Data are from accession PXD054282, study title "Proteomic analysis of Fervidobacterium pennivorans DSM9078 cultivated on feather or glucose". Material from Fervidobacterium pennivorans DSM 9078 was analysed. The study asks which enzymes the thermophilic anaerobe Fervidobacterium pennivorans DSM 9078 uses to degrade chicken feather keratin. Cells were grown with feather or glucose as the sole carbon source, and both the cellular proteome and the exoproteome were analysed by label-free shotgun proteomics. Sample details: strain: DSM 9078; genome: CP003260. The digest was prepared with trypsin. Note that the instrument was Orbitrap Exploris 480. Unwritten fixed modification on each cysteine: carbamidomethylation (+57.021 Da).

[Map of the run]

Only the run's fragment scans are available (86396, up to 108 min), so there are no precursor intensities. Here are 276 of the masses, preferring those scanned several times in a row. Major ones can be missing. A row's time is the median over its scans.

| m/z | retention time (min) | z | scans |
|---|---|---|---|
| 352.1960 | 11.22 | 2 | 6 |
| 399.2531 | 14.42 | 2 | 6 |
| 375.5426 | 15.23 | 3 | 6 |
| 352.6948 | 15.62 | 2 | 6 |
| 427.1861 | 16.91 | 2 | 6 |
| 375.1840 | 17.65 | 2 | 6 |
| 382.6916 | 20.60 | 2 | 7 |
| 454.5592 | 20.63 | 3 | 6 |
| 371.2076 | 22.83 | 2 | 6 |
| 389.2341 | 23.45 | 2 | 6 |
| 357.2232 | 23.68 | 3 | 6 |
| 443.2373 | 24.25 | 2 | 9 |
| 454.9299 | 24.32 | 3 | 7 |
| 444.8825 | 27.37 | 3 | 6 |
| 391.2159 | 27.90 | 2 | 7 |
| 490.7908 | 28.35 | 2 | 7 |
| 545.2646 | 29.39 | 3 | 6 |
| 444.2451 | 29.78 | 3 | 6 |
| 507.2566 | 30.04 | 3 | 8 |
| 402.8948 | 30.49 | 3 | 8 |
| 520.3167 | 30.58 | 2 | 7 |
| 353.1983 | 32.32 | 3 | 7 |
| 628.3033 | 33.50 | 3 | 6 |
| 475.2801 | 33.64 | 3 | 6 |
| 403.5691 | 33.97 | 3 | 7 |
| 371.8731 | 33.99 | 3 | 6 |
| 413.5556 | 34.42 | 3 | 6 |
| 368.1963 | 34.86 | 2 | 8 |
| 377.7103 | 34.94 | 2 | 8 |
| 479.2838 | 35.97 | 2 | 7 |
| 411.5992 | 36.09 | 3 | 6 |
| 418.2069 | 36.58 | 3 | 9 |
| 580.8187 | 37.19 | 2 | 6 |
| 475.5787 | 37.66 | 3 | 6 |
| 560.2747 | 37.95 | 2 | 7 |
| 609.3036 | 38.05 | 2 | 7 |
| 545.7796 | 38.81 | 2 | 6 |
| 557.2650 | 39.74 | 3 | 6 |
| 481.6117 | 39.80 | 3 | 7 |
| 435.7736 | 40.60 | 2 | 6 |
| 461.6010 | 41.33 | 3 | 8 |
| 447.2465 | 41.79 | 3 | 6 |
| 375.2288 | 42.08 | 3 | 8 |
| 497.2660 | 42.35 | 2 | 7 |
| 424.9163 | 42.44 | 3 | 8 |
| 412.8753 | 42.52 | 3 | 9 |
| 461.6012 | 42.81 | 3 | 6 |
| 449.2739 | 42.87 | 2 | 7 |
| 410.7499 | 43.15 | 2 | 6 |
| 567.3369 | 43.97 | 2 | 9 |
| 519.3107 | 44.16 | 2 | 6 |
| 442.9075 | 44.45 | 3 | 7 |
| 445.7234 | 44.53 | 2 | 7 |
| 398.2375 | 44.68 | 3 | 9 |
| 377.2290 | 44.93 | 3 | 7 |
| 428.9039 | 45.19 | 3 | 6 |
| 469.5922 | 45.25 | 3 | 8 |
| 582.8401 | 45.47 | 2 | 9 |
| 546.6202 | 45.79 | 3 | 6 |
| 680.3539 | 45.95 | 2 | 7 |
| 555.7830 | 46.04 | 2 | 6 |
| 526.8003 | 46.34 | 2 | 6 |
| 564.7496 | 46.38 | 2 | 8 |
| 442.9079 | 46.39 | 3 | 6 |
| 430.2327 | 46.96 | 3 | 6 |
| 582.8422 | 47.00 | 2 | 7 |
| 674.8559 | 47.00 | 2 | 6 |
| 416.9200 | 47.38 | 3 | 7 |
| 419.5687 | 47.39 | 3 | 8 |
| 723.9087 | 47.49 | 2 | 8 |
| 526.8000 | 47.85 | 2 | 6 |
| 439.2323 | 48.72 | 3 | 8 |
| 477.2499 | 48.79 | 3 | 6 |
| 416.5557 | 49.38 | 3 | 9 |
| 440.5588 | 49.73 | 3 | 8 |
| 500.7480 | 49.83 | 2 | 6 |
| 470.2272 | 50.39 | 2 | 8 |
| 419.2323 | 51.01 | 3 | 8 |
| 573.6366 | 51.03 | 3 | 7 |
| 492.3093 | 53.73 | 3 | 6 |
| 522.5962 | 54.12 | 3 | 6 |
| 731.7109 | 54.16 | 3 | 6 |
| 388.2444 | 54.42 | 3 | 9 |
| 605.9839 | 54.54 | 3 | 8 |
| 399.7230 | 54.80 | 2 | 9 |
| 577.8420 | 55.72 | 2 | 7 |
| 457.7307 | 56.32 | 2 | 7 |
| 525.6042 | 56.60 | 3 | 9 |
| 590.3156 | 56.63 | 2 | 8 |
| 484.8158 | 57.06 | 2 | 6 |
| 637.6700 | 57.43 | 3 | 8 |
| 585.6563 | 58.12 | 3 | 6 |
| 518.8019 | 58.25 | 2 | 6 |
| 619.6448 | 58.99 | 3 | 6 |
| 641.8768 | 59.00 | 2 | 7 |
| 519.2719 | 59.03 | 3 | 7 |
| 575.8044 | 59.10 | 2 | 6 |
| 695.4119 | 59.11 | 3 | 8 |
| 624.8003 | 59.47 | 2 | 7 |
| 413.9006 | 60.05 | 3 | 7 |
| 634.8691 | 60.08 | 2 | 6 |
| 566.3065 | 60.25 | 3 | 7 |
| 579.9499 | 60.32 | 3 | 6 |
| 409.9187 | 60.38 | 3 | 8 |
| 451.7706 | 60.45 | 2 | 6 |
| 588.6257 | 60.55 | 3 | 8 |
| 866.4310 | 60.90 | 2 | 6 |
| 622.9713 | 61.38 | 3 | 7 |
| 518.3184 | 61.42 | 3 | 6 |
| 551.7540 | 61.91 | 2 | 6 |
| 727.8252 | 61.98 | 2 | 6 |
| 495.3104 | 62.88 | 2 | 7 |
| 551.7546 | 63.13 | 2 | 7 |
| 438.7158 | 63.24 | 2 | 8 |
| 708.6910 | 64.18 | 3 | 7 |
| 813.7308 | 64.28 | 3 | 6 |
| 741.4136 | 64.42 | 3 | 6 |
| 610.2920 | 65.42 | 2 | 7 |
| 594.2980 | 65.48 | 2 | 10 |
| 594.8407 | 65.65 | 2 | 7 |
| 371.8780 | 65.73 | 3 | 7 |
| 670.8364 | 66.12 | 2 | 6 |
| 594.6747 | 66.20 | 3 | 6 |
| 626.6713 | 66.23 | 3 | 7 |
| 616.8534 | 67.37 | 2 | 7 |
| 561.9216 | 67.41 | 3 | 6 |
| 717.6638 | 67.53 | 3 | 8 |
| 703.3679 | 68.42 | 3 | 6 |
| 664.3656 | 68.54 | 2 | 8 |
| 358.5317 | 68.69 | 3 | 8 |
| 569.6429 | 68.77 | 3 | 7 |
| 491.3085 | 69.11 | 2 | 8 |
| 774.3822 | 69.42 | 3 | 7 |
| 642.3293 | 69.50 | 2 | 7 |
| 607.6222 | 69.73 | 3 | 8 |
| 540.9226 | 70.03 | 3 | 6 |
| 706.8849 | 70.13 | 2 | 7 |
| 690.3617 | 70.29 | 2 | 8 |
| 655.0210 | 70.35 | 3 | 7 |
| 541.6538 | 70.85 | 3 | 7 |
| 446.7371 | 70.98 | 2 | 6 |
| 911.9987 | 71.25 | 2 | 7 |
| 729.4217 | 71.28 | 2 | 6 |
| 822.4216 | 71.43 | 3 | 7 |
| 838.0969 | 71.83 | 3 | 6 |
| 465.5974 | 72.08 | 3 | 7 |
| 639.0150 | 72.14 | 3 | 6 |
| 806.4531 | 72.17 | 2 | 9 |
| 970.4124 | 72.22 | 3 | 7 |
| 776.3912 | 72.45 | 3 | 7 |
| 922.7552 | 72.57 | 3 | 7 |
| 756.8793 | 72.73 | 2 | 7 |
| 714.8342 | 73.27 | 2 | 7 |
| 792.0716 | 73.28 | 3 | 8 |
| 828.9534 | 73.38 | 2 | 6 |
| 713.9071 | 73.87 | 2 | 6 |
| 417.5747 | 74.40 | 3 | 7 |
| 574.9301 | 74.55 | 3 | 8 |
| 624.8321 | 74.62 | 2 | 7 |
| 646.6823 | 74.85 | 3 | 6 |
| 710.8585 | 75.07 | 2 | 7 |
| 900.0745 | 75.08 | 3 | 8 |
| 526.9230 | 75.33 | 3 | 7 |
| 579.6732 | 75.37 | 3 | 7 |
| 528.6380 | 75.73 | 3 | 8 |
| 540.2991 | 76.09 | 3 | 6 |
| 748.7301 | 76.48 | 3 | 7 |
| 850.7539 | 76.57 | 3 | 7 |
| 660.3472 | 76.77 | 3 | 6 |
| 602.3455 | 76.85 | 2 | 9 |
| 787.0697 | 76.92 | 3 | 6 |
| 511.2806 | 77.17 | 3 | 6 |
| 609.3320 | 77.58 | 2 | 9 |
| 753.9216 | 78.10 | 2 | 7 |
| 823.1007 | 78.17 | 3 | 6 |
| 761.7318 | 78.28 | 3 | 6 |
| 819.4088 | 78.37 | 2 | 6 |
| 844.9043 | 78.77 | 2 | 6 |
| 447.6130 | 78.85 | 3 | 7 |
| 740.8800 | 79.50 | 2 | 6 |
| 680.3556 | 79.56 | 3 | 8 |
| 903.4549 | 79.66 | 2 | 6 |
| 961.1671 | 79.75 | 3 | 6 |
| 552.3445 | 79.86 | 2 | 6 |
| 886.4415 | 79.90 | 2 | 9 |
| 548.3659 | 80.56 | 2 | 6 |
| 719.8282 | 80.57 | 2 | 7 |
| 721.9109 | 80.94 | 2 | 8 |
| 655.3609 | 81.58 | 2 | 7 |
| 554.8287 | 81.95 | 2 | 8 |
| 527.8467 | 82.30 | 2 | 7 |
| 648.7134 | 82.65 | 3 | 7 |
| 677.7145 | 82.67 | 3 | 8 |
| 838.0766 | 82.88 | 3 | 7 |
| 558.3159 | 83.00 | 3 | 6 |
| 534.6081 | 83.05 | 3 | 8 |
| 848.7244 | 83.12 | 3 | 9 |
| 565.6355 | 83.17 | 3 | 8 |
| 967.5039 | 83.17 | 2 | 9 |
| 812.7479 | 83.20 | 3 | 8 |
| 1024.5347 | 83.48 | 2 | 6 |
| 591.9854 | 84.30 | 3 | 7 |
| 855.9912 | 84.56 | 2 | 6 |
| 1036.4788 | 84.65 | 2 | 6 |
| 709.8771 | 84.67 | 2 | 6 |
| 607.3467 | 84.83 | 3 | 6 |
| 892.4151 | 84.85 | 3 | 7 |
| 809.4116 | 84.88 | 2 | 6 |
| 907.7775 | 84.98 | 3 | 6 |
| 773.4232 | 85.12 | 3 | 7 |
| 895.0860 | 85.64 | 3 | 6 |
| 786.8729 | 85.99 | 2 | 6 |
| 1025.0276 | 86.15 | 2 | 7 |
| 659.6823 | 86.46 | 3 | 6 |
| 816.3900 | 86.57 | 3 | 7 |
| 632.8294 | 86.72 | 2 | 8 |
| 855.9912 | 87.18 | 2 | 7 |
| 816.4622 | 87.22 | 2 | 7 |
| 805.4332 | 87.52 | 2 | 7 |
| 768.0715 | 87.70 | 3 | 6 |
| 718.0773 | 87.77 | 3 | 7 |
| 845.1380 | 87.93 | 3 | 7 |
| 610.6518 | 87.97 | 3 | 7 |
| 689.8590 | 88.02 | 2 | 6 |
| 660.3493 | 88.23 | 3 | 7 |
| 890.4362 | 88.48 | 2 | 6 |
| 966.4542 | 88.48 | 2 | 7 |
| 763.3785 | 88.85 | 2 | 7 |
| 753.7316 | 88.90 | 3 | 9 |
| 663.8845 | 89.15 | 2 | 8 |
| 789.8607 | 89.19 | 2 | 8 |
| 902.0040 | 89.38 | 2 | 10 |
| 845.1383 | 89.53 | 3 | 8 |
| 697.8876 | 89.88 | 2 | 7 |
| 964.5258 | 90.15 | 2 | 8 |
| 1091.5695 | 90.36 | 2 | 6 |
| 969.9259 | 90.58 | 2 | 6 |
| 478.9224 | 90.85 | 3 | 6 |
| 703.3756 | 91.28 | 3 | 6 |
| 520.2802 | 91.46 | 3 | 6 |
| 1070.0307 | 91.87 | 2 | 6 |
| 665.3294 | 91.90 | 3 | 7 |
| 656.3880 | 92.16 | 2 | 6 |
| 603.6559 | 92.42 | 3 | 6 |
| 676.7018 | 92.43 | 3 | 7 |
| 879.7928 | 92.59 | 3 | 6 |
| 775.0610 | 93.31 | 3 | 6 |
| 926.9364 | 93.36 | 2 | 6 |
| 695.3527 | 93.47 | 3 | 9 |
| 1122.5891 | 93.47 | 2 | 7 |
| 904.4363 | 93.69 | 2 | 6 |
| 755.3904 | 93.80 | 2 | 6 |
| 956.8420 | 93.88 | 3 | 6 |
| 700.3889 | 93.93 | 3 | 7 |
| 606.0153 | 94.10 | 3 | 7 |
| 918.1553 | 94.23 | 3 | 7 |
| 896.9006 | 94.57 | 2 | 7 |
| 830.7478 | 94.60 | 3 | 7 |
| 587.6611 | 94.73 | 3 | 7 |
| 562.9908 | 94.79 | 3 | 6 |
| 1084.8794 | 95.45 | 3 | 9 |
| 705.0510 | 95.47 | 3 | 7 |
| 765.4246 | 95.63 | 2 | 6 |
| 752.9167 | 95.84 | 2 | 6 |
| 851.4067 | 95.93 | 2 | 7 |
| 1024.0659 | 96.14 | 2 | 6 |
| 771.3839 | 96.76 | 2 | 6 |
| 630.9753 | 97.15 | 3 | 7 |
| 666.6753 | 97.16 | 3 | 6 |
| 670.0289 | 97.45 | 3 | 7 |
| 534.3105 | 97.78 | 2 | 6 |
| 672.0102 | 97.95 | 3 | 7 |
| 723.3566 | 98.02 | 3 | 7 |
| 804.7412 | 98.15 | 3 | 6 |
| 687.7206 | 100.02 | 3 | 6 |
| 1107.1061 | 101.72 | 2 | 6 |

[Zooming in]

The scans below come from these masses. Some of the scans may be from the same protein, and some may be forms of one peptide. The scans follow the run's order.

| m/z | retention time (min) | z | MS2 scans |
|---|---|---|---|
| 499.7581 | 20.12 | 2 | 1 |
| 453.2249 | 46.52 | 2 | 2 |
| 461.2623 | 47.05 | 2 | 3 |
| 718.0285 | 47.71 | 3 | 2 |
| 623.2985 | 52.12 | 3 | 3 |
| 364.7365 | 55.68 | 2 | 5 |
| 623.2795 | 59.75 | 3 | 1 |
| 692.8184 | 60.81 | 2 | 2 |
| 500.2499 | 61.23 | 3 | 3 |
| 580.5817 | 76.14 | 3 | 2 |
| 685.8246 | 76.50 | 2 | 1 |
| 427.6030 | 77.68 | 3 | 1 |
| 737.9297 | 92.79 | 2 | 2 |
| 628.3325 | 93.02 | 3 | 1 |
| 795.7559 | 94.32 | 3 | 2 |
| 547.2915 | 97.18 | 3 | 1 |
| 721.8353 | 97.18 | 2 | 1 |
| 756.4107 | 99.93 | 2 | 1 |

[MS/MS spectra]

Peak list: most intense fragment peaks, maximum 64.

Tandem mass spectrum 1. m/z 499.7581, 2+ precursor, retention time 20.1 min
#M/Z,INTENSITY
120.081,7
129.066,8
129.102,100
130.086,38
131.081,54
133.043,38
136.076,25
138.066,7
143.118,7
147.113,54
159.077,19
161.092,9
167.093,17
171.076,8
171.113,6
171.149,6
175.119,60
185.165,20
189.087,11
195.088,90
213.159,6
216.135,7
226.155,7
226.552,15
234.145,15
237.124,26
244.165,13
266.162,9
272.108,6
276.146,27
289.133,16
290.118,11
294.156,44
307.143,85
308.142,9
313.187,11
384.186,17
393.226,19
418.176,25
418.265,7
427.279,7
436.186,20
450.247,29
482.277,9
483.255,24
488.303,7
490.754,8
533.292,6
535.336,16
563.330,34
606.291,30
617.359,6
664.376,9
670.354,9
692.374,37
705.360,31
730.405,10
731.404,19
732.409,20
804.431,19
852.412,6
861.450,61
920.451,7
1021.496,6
Assignment: HGVVGIECK - 0.99
Ion assignments:
147.113  y1
307.143  y2
436.186  y3
606.291  y5
705.360  y6
804.431  y7
861.450  y8
195.088  b2
294.156  b3
393.226  b4
450.247  b5
563.330  b6
692.374  b7
852.412  b8
129.102  y1-H2O
130.086  y1-NH3
289.133  y2-H2O
290.118  y2-NH3
418.176  y3-H2O
276.146  b3-H2O
167.093  a2
266.162  a3
535.336  a6
664.376  a7
490.754  precursor-H2O(2+)
143.118  int(GI-CO)
171.113  int(GI)
313.187  int(GVVG)
133.043  Imm-C(cam)

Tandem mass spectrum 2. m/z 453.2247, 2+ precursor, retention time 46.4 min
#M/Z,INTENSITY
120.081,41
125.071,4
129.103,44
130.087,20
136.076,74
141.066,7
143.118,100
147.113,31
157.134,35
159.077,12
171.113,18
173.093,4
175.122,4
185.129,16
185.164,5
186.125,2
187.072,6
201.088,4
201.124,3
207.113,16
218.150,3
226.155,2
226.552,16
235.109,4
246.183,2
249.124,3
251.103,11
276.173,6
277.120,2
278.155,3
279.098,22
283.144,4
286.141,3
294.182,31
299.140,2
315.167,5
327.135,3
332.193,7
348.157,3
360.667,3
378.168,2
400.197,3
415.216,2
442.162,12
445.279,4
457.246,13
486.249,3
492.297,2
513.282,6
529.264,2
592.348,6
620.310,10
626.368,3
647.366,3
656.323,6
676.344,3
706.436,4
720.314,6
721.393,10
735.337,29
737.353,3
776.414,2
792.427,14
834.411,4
Assignment: AVDYYFK - 0.99
Ion assignments:
147.113  y1
294.182  y2
457.246  y3
620.310  y4
735.337  y5
834.411  y6
171.113  b2
286.141  b3
129.103  y1-H2O
130.087  y1-NH3
276.173  y2-H2O
143.118  a2
251.103  int(DY-CO)
279.098  int(DY)
299.140  int(YY-CO)
327.135  int(YY)
378.168  int(VDY)
442.162  int(DYY)
120.081  Imm-F
136.076  Imm-Y
Further peaks fit a co-eluting peptide: IAEFLNAK (2+), giving b2 185.129, y2 218.150, y3 332.193, y4 445.279, y5 592.348, y6 721.393, y7 792.427

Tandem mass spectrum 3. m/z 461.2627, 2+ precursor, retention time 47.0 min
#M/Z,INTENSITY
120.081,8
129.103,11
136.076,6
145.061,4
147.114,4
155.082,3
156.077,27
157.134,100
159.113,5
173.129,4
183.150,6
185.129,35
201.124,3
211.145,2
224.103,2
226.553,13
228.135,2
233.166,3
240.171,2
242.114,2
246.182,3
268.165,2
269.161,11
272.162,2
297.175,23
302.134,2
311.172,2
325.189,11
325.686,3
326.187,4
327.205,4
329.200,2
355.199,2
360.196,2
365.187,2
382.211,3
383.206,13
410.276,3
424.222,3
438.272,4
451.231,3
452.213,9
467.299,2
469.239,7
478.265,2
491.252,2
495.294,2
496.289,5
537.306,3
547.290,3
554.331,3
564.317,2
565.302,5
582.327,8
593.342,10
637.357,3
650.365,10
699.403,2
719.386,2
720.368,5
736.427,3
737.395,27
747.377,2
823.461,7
Assignment: no confident match

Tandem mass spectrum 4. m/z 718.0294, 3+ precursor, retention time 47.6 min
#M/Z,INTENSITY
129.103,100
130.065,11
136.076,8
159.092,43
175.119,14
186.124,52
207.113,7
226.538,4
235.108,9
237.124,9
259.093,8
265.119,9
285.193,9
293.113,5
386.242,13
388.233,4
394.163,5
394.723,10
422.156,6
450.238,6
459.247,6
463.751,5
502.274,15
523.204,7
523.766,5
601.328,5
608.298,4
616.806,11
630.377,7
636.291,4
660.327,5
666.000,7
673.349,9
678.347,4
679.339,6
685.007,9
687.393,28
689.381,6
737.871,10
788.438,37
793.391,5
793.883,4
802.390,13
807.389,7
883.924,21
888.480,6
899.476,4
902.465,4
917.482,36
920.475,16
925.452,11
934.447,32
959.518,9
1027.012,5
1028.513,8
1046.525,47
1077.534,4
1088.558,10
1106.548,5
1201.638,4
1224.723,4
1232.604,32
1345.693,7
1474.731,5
Assignment: VGKTYEELWEETGKNNVR - 0.99
Ion assignments:
175.119  y1
388.233  y3
502.274  y4
687.393  y6
788.438  y7
394.723  y7(2+)
917.482  y8
459.247  y8(2+)
1046.525  y9
523.766  y9(2+)
1232.604  y10
616.806  y10(2+)
1345.693  y11
673.349  y11(2+)
1474.731  y12
737.871  y12(2+)
802.390  y13(2+)
883.924  y14(2+)
934.447  y15(2+)
666.000  y16(3+)
1027.012  y17(2+)
685.007  y17(3+)
285.193  b3
386.242  b4
678.347  b6
807.389  b7
920.475  b8
1106.548  b9
899.476  y8-H2O
450.238  y8-H2O(2+)
1028.513  y9-H2O
608.298  y10-NH3(2+)
793.391  y13-H2O(2+)
793.883  y13-NH3(2+)
902.465  b8-H2O
129.103  a2
186.124  int(GK)
237.124  int(TY-CO)
259.093  int(EE)
265.119  int(TY)
293.113  int(YE)
394.163  int(TYE)
422.156  int(YEE)
523.204  int(TYEE)
136.076  Imm-Y
159.092  Imm-W

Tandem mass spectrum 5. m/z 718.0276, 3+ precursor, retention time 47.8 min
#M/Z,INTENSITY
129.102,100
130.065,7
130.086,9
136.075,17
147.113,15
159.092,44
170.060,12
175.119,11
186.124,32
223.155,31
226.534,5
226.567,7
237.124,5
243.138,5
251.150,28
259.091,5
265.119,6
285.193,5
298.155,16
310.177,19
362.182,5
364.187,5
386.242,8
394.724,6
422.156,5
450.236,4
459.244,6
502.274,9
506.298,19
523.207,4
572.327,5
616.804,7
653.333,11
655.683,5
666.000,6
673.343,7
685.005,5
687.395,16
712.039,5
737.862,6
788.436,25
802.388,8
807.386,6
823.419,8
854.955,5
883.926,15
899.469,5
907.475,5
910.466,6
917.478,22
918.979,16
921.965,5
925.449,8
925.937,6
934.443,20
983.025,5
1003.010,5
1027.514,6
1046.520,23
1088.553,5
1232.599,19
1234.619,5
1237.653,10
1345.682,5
The same precursor as scan 4 and at about the same time. Recurring here: that scan's y11, y11(2+), y12(2+), y13(2+), y14(2+), y15(2+), y16(3+) and y17(3+).
Assignment: VGKTYEELWEETGKNNVR - 0.99
Ion assignments:
175.119  y1
502.274  y4
687.395  y6
788.436  y7
394.724  y7(2+)
917.478  y8
459.244  y8(2+)
1046.520  y9
1232.599  y10
616.804  y10(2+)
1345.682  y11
673.343  y11(2+)
737.862  y12(2+)
802.388  y13(2+)
883.926  y14(2+)
934.443  y15(2+)
666.000  y16(3+)
685.005  y17(3+)
285.193  b3
386.242  b4
807.386  b7
899.469  y8-H2O
450.236  y8-H2O(2+)
925.937  y15-NH3(2+)
129.102  a2
186.124  int(GK)
237.124  int(TY-CO)
259.091  int(EE)
265.119  int(TY)
422.156  int(YEE)
523.207  int(TYEE)
136.075  Imm-Y
159.092  Imm-W

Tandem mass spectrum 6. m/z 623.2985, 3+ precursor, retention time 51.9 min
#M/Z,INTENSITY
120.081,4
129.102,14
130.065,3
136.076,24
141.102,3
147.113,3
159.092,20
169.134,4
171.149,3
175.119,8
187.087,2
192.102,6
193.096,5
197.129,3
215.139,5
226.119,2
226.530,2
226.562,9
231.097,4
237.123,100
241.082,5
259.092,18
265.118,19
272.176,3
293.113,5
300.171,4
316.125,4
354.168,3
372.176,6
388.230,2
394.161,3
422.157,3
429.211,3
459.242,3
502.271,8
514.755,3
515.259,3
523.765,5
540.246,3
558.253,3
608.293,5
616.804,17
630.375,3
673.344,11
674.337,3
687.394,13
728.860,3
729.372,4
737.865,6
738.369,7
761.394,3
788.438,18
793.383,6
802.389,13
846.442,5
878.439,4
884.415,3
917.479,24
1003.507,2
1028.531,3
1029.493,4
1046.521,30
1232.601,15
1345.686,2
Relative to scan 5, the neutral mass is about 284.19 Da lighter. Recurring here: that scan's y8(2+), y9, y10, y10(2+), y11, y11(2+), y12(2+) and y13(2+).
Assignment: TYEELWEETGKNNVR - 0.99
Ion assignments:
175.119  y1
388.230  y3
502.271  y4
687.394  y6
788.438  y7
917.479  y8
459.242  y8(2+)
1046.521  y9
523.765  y9(2+)
1232.601  y10
616.804  y10(2+)
1345.686  y11
673.344  y11(2+)
737.865  y12(2+)
802.389  y13(2+)
265.118  b2
394.161  b3
1029.493  y9-NH3
514.755  y9-H2O(2+)
608.293  y10-NH3(2+)
728.860  y12-H2O(2+)
793.383  y13-H2O(2+)
237.123  a2
231.097  int(ET)
241.082  int(EE-H2O)
259.092  int(EE)
272.176  int(LW-CO)
293.113  int(YE)
300.171  int(LW)
354.168  int(EEL-H2O)
372.176  int(EEL)
422.157  int(YEE)
429.211  int(ELW)
558.253  int(EELW)
136.076  Imm-Y
159.092  Imm-W
515.259  y9-H2O(2+) 13C
738.369  y12(2+) 13C

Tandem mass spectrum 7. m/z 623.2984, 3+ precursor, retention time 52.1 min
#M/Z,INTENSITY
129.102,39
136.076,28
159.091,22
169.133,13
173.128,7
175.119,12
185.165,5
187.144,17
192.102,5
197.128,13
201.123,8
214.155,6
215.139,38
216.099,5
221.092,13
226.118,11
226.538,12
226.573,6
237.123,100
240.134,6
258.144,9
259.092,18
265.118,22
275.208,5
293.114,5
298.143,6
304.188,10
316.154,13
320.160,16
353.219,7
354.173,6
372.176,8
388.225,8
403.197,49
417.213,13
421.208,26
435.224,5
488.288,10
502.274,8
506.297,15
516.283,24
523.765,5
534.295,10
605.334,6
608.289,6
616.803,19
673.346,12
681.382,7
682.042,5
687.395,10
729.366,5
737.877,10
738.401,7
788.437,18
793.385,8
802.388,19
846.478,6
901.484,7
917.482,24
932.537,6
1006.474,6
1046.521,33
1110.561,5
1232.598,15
Same precursor as scan 6 and at about the same time. Recurring here: scan 6's y7, y8, y9, y9(2+), y10, y10(2+), y11(2+) and y13(2+).
Assignment: TYEELWEETGKNNVR - 0.99
Ion assignments:
175.119  y1
388.225  y3
502.274  y4
687.395  y6
788.437  y7
917.482  y8
1046.521  y9
523.765  y9(2+)
1232.598  y10
616.803  y10(2+)
673.346  y11(2+)
802.388  y13(2+)
265.118  b2
608.289  y10-NH3(2+)
793.385  y13-H2O(2+)
237.123  a2
259.092  int(EE)
293.114  int(YE)
372.176  int(EEL)
136.076  Imm-Y
159.091  Imm-W

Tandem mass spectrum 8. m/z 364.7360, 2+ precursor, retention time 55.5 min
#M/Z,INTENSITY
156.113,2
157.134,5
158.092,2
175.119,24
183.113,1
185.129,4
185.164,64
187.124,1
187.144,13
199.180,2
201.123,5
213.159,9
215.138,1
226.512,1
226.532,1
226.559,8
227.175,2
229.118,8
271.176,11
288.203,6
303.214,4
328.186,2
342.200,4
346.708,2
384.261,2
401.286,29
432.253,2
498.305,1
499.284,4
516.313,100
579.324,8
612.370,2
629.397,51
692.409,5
Assignment: unassigned

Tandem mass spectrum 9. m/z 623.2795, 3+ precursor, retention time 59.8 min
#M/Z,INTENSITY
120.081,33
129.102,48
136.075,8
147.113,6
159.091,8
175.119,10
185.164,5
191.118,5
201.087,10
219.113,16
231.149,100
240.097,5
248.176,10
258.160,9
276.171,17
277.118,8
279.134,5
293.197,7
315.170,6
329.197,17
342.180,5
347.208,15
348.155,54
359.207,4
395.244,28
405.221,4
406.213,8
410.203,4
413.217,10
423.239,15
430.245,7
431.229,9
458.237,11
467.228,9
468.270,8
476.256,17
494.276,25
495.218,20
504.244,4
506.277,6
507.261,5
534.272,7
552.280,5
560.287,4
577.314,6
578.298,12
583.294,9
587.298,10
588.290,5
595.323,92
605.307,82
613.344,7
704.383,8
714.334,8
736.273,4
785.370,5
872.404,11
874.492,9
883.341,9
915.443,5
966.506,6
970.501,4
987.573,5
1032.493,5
Assignment: KDNCMSFLSAMDGVHR - 0.90
Ion assignments:
175.119  y1
468.270  y4
583.294  y5
714.334  y6
785.370  y7
872.404  y8
736.273  b6
883.341  b7
120.081  Imm-F

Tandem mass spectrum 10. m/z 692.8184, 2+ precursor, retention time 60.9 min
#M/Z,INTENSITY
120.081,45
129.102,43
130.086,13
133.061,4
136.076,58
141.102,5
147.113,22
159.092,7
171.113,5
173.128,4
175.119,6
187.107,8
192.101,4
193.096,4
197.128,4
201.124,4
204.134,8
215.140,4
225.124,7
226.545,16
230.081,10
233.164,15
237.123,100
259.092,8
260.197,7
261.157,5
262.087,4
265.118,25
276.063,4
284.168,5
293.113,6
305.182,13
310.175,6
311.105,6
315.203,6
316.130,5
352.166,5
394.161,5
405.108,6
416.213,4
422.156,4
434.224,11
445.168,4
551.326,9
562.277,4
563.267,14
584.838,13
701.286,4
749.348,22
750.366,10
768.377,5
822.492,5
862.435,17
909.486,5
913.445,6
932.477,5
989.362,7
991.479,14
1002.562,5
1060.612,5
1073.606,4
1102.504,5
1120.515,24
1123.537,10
Compared with scan 7, the neutral mass is about 483.25 Da lighter. Recurring here: that scan's b2. Shifted by that mass: scan 7's y7 to 305.182 (y3 here), y8 to 434.224 (y4 here), y9 to 563.267 (y5 here), y10 to 749.348 (y6 here).
Assignment: TYEELWEETGK - 0.99
Ion assignments:
147.113  y1
204.134  y2
305.182  y3
434.224  y4
563.267  y5
749.348  y6
862.435  y7
991.479  y8
1120.515  y9
265.118  b2
394.161  b3
129.102  y1-H2O
130.086  y1-NH3
187.107  y2-NH3
416.213  y4-H2O
1102.504  y9-H2O
237.123  a2
259.092  int(EE)
293.113  int(YE)
316.130  int(WE)
422.156  int(YEE)
445.168  int(WEE)
136.076  Imm-Y
159.092  Imm-W

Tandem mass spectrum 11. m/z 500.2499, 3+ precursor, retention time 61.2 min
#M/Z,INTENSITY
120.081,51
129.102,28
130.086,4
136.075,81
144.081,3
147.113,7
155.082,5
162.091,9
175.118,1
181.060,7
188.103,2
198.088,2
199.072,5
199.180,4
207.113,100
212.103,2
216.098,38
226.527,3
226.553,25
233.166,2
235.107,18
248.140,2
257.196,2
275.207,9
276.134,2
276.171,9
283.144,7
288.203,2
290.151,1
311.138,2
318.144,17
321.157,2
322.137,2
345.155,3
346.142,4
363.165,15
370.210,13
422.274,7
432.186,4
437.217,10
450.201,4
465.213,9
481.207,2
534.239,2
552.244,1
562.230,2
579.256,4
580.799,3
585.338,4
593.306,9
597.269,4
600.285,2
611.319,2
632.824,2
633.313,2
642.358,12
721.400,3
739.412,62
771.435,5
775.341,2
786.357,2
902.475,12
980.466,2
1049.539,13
Assignment: SFSQFYPGYFKK - 0.99
Ion assignments:
147.113  y1
275.207  y2
422.274  y3
585.338  y4
642.358  y5
739.412  y6
370.210  y6(2+)
902.475  y7
1049.539  y8
632.824  y10(2+)
235.107  b2
322.137  b3
450.201  b4
597.269  b5
129.102  y1-H2O
130.086  y1-NH3
257.196  y2-H2O
580.799  y9-NH3(2+)
432.186  b4-H2O
579.256  b5-H2O
207.113  a2
155.082  int(PG)
188.103  int(SQ-CO)
198.088  int(SQ-H2O)
216.098  int(SQ)
248.140  int(QF-CO)
276.134  int(QF)
276.171  int(FK)
283.144  int(FY-CO)
311.138  int(FY)
318.144  int(YPG)
345.155  int(FSQ-H2O)
363.165  int(FSQ)
465.213  int(FYPG)
481.207  int(YPGY)
593.306  int(PGYFK)
120.081  Imm-F
136.075  Imm-Y

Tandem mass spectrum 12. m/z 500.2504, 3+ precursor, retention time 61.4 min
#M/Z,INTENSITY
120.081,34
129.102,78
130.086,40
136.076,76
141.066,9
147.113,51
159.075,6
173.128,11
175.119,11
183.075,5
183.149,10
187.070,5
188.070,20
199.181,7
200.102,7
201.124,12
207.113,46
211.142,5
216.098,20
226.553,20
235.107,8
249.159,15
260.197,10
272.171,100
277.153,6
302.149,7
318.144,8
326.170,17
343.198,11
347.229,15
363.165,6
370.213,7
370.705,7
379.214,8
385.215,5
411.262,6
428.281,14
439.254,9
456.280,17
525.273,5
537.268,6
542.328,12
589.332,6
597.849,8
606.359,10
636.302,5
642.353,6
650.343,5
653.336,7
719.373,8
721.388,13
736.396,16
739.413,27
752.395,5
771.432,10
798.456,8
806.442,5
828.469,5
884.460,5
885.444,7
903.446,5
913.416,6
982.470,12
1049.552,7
Same precursor as scan 11 and at about the same time. Shared peaks include scan 11's b2, y1, y5, y6, y6(2+) and y8.
Assignment: SFSQFYPGYFKK - 0.90
Ion assignments:
147.113  y1
642.353  y5
739.413  y6
370.213  y6(2+)
1049.552  y8
525.273  y8(2+)
235.107  b2
129.102  y1-H2O
130.086  y1-NH3
885.444  y7-NH3
207.113  a2
318.144  int(YPG)
363.165  int(FSQ)
120.081  Imm-F
136.076  Imm-Y

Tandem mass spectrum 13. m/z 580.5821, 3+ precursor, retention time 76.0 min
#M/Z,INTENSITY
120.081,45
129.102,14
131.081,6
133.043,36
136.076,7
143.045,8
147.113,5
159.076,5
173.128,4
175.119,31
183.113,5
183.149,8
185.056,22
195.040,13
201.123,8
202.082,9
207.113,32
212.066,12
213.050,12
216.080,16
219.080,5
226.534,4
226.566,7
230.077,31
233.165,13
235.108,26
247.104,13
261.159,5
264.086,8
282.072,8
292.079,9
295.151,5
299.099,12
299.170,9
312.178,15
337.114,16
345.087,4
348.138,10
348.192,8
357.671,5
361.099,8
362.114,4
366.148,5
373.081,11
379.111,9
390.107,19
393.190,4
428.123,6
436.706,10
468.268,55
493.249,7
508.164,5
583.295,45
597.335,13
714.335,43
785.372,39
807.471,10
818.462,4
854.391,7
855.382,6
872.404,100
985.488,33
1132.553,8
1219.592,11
Against scan 9, this peptide measures about 128.09 Da lighter. Recurring here: scan 9's y1, y4, y5, y6, y7 and y8.
Assignment: DNCMSFLSAMDGVHR - 0.99
Ion assignments:
175.119  y1
312.178  y2
468.268  y4
583.295  y5
714.335  y6
357.671  y6(2+)
785.372  y7
393.190  y7(2+)
872.404  y8
436.706  y8(2+)
985.488  y9
493.249  y9(2+)
1132.553  y10
1219.592  y11
230.077  b2
390.107  b3
295.151  y2-NH3
854.391  y8-H2O
855.382  y8-NH3
212.066  b2-H2O
213.050  b2-NH3
373.081  b3-NH3
202.082  a2
362.114  a3
131.081  int(SA-CO)
159.076  int(SA)
173.128  int(LS-CO)
183.113  int(LS-H2O)
201.123  int(LS)
207.113  int(SF-CO)
219.080  int(MS)
233.165  int(FL-CO)
235.108  int(SF)
261.159  int(FL)
292.079  int(CM)
348.138  int(MSF-H2O)
348.192  int(SFL)
361.099  int(CMS-H2O)
366.148  int(MSF)
379.111  int(CMS)
120.081  Imm-F
133.043  Imm-C(cam)

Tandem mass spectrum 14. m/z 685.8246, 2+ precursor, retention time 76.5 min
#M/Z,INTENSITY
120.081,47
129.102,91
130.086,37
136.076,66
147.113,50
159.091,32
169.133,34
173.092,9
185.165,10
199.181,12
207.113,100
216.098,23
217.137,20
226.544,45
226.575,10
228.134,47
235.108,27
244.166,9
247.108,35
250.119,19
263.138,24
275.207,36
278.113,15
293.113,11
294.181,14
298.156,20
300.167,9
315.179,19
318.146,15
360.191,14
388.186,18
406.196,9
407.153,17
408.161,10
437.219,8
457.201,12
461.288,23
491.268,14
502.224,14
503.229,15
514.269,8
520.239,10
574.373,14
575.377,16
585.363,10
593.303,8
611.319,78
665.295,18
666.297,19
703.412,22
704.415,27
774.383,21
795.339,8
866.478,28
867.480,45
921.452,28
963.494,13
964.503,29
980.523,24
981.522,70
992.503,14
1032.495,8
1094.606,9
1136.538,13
Relative to scan 11, the neutral mass is about 128.09 Da lighter. Shared peaks include scan 11's b2 and y1. Moved by the same mass: that scan's y3 to 294.181 (y2 here), y5 to 514.269 (y4 here), y6 to 611.319 (y5 here), y7 to 774.383 (y6 here), y8 to 921.452 (y7 here).
Assignment: SFSQFYPGYFK - 0.99
Ion assignments:
147.113  y1
294.181  y2
514.269  y4
611.319  y5
774.383  y6
921.452  y7
1136.538  y9
235.108  b2
129.102  y1-H2O
130.086  y1-NH3
207.113  a2
318.146  int(YPG)
120.081  Imm-F
136.076  Imm-Y

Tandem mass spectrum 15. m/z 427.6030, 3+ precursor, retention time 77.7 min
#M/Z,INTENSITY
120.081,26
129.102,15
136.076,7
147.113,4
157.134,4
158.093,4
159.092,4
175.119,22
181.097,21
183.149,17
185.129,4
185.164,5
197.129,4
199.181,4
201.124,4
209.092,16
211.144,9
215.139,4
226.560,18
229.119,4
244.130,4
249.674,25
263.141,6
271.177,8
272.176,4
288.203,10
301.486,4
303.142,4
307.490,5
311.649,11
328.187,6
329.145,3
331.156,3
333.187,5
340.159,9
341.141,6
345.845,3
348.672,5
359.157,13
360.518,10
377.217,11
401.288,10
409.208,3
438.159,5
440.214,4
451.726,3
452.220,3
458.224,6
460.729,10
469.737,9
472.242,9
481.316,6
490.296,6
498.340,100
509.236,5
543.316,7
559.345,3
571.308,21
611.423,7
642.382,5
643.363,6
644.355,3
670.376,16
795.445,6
Assignment: DKDIVVIPILR - 0.99
Ion assignments:
175.119  y1
288.203  y2
401.288  y3
498.340  y4
249.674  y4(2+)
611.423  y5
244.130  b2
359.157  b3
472.242  b4
571.308  b5
670.376  b6
158.093  y1-NH3
271.177  y2-NH3
481.316  y4-NH3
341.141  b3-H2O
543.316  a5
642.382  a6
183.149  int(IP-CO)
201.124  int(DI-CO)
211.144  int(IP)
229.119  int(DI)
328.187  int(DIV)

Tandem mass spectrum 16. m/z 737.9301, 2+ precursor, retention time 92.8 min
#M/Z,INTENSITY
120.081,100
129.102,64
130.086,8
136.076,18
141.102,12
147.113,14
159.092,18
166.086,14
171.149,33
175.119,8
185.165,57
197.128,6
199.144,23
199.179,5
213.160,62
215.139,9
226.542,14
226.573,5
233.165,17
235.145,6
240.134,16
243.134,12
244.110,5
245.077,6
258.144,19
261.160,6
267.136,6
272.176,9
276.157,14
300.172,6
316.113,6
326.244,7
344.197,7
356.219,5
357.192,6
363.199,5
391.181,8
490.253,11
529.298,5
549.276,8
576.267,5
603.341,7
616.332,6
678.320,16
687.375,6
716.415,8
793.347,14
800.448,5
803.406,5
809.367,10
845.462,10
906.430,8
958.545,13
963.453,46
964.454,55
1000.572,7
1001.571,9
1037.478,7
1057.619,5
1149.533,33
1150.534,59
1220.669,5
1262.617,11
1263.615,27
Assignment: ITFISLIASPEGVK - 0.99
Ion assignments:
147.113  y1
529.298  y5
616.332  y6
687.375  y7
800.448  y8
1000.572  y10
215.139  b2
129.102  y1-H2O
130.086  y1-NH3
197.128  b2-H2O
344.197  b3-H2O
120.081  Imm-F
1001.571  y10 13C
Further peaks fit a co-eluting peptide: VIIWGIDEWSTR (2+), giving y1 175.119, b2 213.160, b3 326.244, y3 363.199, y4 549.276, y5 678.320, y6 793.347, y7 906.430, y8 963.453, y9 1149.533, y10 1262.617

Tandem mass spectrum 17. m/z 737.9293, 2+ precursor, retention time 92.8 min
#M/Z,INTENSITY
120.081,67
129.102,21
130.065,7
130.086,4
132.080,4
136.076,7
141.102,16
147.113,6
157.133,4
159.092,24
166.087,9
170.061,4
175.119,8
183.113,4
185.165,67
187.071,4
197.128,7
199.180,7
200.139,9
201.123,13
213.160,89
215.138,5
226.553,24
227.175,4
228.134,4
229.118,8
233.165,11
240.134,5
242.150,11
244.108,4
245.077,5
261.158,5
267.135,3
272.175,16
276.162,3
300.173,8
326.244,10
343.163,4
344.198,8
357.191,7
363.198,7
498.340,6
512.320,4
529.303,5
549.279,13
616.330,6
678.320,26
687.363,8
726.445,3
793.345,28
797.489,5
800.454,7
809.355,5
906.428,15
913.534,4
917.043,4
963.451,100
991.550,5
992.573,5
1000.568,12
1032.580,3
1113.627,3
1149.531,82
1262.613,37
The same precursor as scan 16 and at about the same time. Shared peaks include that scan's b2, y1, y5, y6, y7, y8 and y10.
Assignment: ITFISLIASPEGVK - 0.99
Ion assignments:
147.113  y1
529.303  y5
616.330  y6
687.363  y7
800.454  y8
913.534  y9
1000.568  y10
215.138  b2
129.102  y1-H2O
130.086  y1-NH3
197.128  b2-H2O
344.198  b3-H2O
120.081  Imm-F
Further peaks fit a co-eluting peptide: VIIWGIDEWSTR (2+), giving y1 175.119, b2 213.160, b3 326.244, y3 363.198, b4 512.320, y4 549.279, y5 678.320, y6 793.345, y7 906.428, y8 963.451, y9 1149.531, y10 1262.613

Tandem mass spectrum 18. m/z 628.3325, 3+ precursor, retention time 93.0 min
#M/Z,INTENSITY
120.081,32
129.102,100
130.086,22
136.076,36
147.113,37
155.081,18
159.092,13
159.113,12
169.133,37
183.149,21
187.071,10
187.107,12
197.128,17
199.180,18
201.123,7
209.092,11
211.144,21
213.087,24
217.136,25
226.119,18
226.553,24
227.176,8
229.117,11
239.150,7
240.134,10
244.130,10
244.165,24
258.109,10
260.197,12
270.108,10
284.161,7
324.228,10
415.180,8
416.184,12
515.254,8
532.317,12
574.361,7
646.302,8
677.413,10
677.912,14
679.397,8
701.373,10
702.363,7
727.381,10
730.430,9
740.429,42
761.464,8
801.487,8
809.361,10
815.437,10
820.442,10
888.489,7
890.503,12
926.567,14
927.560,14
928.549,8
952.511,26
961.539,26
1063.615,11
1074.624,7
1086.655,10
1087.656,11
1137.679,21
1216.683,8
Assignment: DKSVTDYIAEMKELLK - 0.99
Ion assignments:
147.113  y1
260.197  y2
761.464  y6
890.503  y7
961.539  y8
1074.624  y9
727.381  y12(2+)
820.442  y14(2+)
244.130  b2
646.302  b6
809.361  b7
129.102  y1-H2O
130.086  y1-NH3
226.119  b2-H2O
136.076  Imm-Y

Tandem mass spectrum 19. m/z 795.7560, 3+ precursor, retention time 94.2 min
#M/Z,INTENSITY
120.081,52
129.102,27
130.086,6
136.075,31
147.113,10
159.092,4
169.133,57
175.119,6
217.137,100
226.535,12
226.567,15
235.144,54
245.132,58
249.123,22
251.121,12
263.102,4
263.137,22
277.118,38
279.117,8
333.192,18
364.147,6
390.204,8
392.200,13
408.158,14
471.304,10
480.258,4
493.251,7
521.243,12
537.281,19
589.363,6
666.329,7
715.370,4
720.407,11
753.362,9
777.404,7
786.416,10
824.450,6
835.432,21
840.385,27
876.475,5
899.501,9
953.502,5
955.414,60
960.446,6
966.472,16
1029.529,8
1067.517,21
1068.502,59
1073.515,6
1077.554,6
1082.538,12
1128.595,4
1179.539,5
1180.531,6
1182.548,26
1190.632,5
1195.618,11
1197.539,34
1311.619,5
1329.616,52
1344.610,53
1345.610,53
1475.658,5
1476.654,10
Assignment: KLYGESVVNSLIEEFKVDTSK - 0.90
Ion assignments:
147.113  y1
824.450  y7
953.502  y8
1082.538  y9
1195.618  y10
777.404  b7
876.475  b8
1077.554  b10
1190.632  b11
129.102  y1-H2O
130.086  y1-NH3
159.092  y3-H2O(2+)
120.081  Imm-F
136.075  Imm-Y
Further peaks fit a co-eluting peptide: IMFEIDSSEGFWK (2+), giving b2 245.132, y2 333.192, b3 392.200, y3 480.258, b4 521.243, y4 537.281, y7 840.385, y8 955.414, y9 1068.502, y10 1197.539, y11 1344.610

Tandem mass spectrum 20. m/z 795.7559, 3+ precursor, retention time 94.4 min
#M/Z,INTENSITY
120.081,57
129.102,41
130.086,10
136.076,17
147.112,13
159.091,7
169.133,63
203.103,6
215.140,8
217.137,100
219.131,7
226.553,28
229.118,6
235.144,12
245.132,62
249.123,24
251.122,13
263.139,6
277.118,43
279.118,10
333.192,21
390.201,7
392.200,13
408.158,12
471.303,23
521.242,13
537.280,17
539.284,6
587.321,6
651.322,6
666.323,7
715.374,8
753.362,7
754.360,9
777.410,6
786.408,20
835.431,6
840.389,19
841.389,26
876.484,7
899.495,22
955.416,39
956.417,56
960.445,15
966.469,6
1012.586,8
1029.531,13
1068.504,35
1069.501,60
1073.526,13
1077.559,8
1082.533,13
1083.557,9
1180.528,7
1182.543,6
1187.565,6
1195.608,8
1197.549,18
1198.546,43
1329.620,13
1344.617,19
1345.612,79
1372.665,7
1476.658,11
Same precursor as scan 19 and at about the same time. Shared peaks include scan 19's b7, b8, b10, y1, y9 and y10.
Assignment: KLYGESVVNSLIEEFKVDTSK - 0.90
Ion assignments:
147.112  y1
1082.533  y9
1195.608  y10
777.410  b7
876.484  b8
1077.559  b10
539.284  b10(2+)
129.102  y1-H2O
130.086  y1-NH3
587.321  b11-NH3(2+)
120.081  Imm-F
136.076  Imm-Y
Further peaks fit a co-eluting peptide: IMFEIDSSEGFWK (2+), giving b2 245.132, y2 333.192, b3 392.200, b4 521.242, y4 537.280, y5 666.323, y7 840.389, y8 955.416, y9 1068.504

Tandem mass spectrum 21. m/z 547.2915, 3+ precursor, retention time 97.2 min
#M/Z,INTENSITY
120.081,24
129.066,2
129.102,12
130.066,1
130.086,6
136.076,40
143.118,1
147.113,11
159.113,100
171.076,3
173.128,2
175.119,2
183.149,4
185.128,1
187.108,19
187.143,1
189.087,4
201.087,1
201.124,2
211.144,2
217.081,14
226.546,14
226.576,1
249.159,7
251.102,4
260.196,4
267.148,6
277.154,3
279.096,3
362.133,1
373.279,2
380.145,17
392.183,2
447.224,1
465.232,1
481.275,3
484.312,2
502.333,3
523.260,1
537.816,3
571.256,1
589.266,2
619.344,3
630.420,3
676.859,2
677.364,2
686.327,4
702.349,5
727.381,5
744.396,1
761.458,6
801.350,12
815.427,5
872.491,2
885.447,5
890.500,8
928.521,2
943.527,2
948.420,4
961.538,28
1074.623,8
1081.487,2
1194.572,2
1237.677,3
Relative to scan 18, this peptide measures about 243.12 Da lighter. Shared peaks include scan 18's y1, y2, y6, y7, y8, y9 and y12(2+).
Assignment: SVTDYIAEMKELLK - 0.99
Ion assignments:
147.113  y1
260.196  y2
373.279  y3
187.143  y3(2+)
630.420  y5
761.458  y6
890.500  y7
961.538  y8
481.275  y8(2+)
1074.623  y9
537.816  y9(2+)
1237.677  y10
619.344  y10(2+)
676.859  y11(2+)
727.381  y12(2+)
187.108  b2
129.102  y1-H2O
130.086  y1-NH3
484.312  y4-H2O
872.491  y7-H2O
943.527  y8-H2O
159.113  a2
173.128  int(VT-CO)
185.128  int(IA)
189.087  int(TD-CO)
201.087  int(AE)
201.124  int(VT)
217.081  int(TD)
249.159  int(YI-CO)
251.102  int(DY-CO)
277.154  int(YI)
279.096  int(DY)
362.133  int(TDY-H2O)
380.145  int(TDY)
392.183  int(DYI)
136.076  Imm-Y
677.364  y11(2+) 13C

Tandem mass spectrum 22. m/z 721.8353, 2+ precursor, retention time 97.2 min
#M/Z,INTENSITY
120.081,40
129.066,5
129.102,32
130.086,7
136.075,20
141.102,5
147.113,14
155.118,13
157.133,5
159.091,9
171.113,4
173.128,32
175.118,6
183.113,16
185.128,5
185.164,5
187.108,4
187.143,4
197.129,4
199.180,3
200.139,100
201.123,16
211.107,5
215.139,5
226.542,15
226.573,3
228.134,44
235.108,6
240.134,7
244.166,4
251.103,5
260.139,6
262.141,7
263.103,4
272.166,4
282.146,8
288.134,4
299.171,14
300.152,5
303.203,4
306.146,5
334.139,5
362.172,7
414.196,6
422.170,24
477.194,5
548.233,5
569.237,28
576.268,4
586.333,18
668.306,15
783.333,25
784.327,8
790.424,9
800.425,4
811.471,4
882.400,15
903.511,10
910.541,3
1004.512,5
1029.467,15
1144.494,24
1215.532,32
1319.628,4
Assignment: NLADFVDVFCDK - 0.99
Ion assignments:
147.113  y1
262.141  y2
422.170  y3
569.237  y4
668.306  y5
783.333  y6
882.400  y7
1029.467  y8
1144.494  y9
1215.532  y10
228.134  b2
299.171  b3
414.196  b4
129.102  y1-H2O
130.086  y1-NH3
211.107  b2-NH3
282.146  b3-NH3
200.139  a2
157.133  int(LA-CO)
185.128  int(LA)
235.108  int(DF-CO)
263.103  int(DF)
300.152  int(LAD)
334.139  int(ADF)
362.172  int(DFV)
477.194  int(DFVD)
120.081  Imm-F
Further peaks fit a co-eluting peptide: SIAYAIKVDEAGFVDPWGVK (3+), giving b2 201.123, y3 303.203, y5 586.333, y7 800.425, y9 1004.512, y12 1319.628

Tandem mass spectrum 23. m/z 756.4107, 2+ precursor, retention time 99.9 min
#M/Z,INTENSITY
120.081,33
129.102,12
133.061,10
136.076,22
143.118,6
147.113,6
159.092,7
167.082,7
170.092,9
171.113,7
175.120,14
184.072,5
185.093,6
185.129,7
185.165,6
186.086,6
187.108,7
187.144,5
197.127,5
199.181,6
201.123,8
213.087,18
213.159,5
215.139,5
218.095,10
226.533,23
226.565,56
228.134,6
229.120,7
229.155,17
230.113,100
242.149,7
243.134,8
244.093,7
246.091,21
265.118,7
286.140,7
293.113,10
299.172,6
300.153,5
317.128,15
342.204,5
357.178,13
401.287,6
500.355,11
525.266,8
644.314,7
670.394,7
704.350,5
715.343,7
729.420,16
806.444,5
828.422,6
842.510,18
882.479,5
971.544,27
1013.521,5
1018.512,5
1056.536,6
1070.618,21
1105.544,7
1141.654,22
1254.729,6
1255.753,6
Assignment: AGLGMVDGILELLPN - 0.85
Ion assignments:
133.061  y1
230.113  y2
242.149  b3
299.172  b4
644.314  b7
1056.536  b11
213.087  y2-NH3
228.134  int(GLG)
286.140  int(DGI)

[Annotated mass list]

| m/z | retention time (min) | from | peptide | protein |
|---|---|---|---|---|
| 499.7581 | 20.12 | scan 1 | HGVVGIECK | Imidazolonepropionase (H9U9L2) |
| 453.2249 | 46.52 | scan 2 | AVDYYFK | upp |
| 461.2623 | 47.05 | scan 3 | unlabelled | - |
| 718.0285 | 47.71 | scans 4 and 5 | VGKTYEELWEETGKNNVR | Methyl-accepting chemotaxis protein (H9UAL6) |
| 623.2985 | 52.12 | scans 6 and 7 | TYEELWEETGKNNVR | Methyl-accepting chemotaxis protein (H9UAL6) |
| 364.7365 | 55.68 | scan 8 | unlabelled | - |
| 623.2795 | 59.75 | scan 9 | KDNCMSFLSAMDGVHR | Methyl-accepting chemotaxis protein (H9UAL6) |
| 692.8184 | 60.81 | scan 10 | TYEELWEETGK | Methyl-accepting chemotaxis protein (H9UAL6) |
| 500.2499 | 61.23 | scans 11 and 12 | SFSQFYPGYFKK | Methyl-accepting chemotaxis protein (H9UAL6) |
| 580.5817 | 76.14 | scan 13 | DNCMSFLSAMDGVHR | Methyl-accepting chemotaxis protein (H9UAL6) |
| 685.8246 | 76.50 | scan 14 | SFSQFYPGYFK | Methyl-accepting chemotaxis protein (H9UAL6) |
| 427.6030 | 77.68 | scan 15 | DKDIVVIPILR | upp |
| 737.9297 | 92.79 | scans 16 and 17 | ITFISLIASPEGVK | upp |
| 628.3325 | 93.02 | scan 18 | DKSVTDYIAEMKELLK | Imidazolonepropionase (H9U9L2) |
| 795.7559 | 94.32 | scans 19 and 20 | KLYGESVVNSLIEEFKVDTSK | Methyl-accepting chemotaxis protein (H9UAL6) |
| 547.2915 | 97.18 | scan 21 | SVTDYIAEMKELLK | Imidazolonepropionase (H9U9L2) |
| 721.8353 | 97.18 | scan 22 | NLADFVDVFCDK | Imidazolonepropionase (H9U9L2) |
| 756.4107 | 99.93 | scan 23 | AGLGMVDGILELLPN | upp |

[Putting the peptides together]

- Scans 1, 18, 21 and 22: 4 peptides of Imidazolonepropionase (Ferpe_0043, H9U9L2). These scans cover residues 131-139, 180-195 and 201-212 of its 398 residues.
- Scans 2, 15, 16, 17 and 23: 4 peptides of Uracil phosphoribosyltransferase (upp, H9UBJ5). These scans cover residues 67-92, 109-115 and 153-166 of its 207 residues.
- Scans 4, 5, 6, 7, 9, 10, 11, 12, 13, 14, 19 and 20: 8 peptides of Methyl-accepting chemotaxis protein (Ferpe_0419, H9UAL6). These scans cover residues 15-35 and 59-103 of its 604 residues.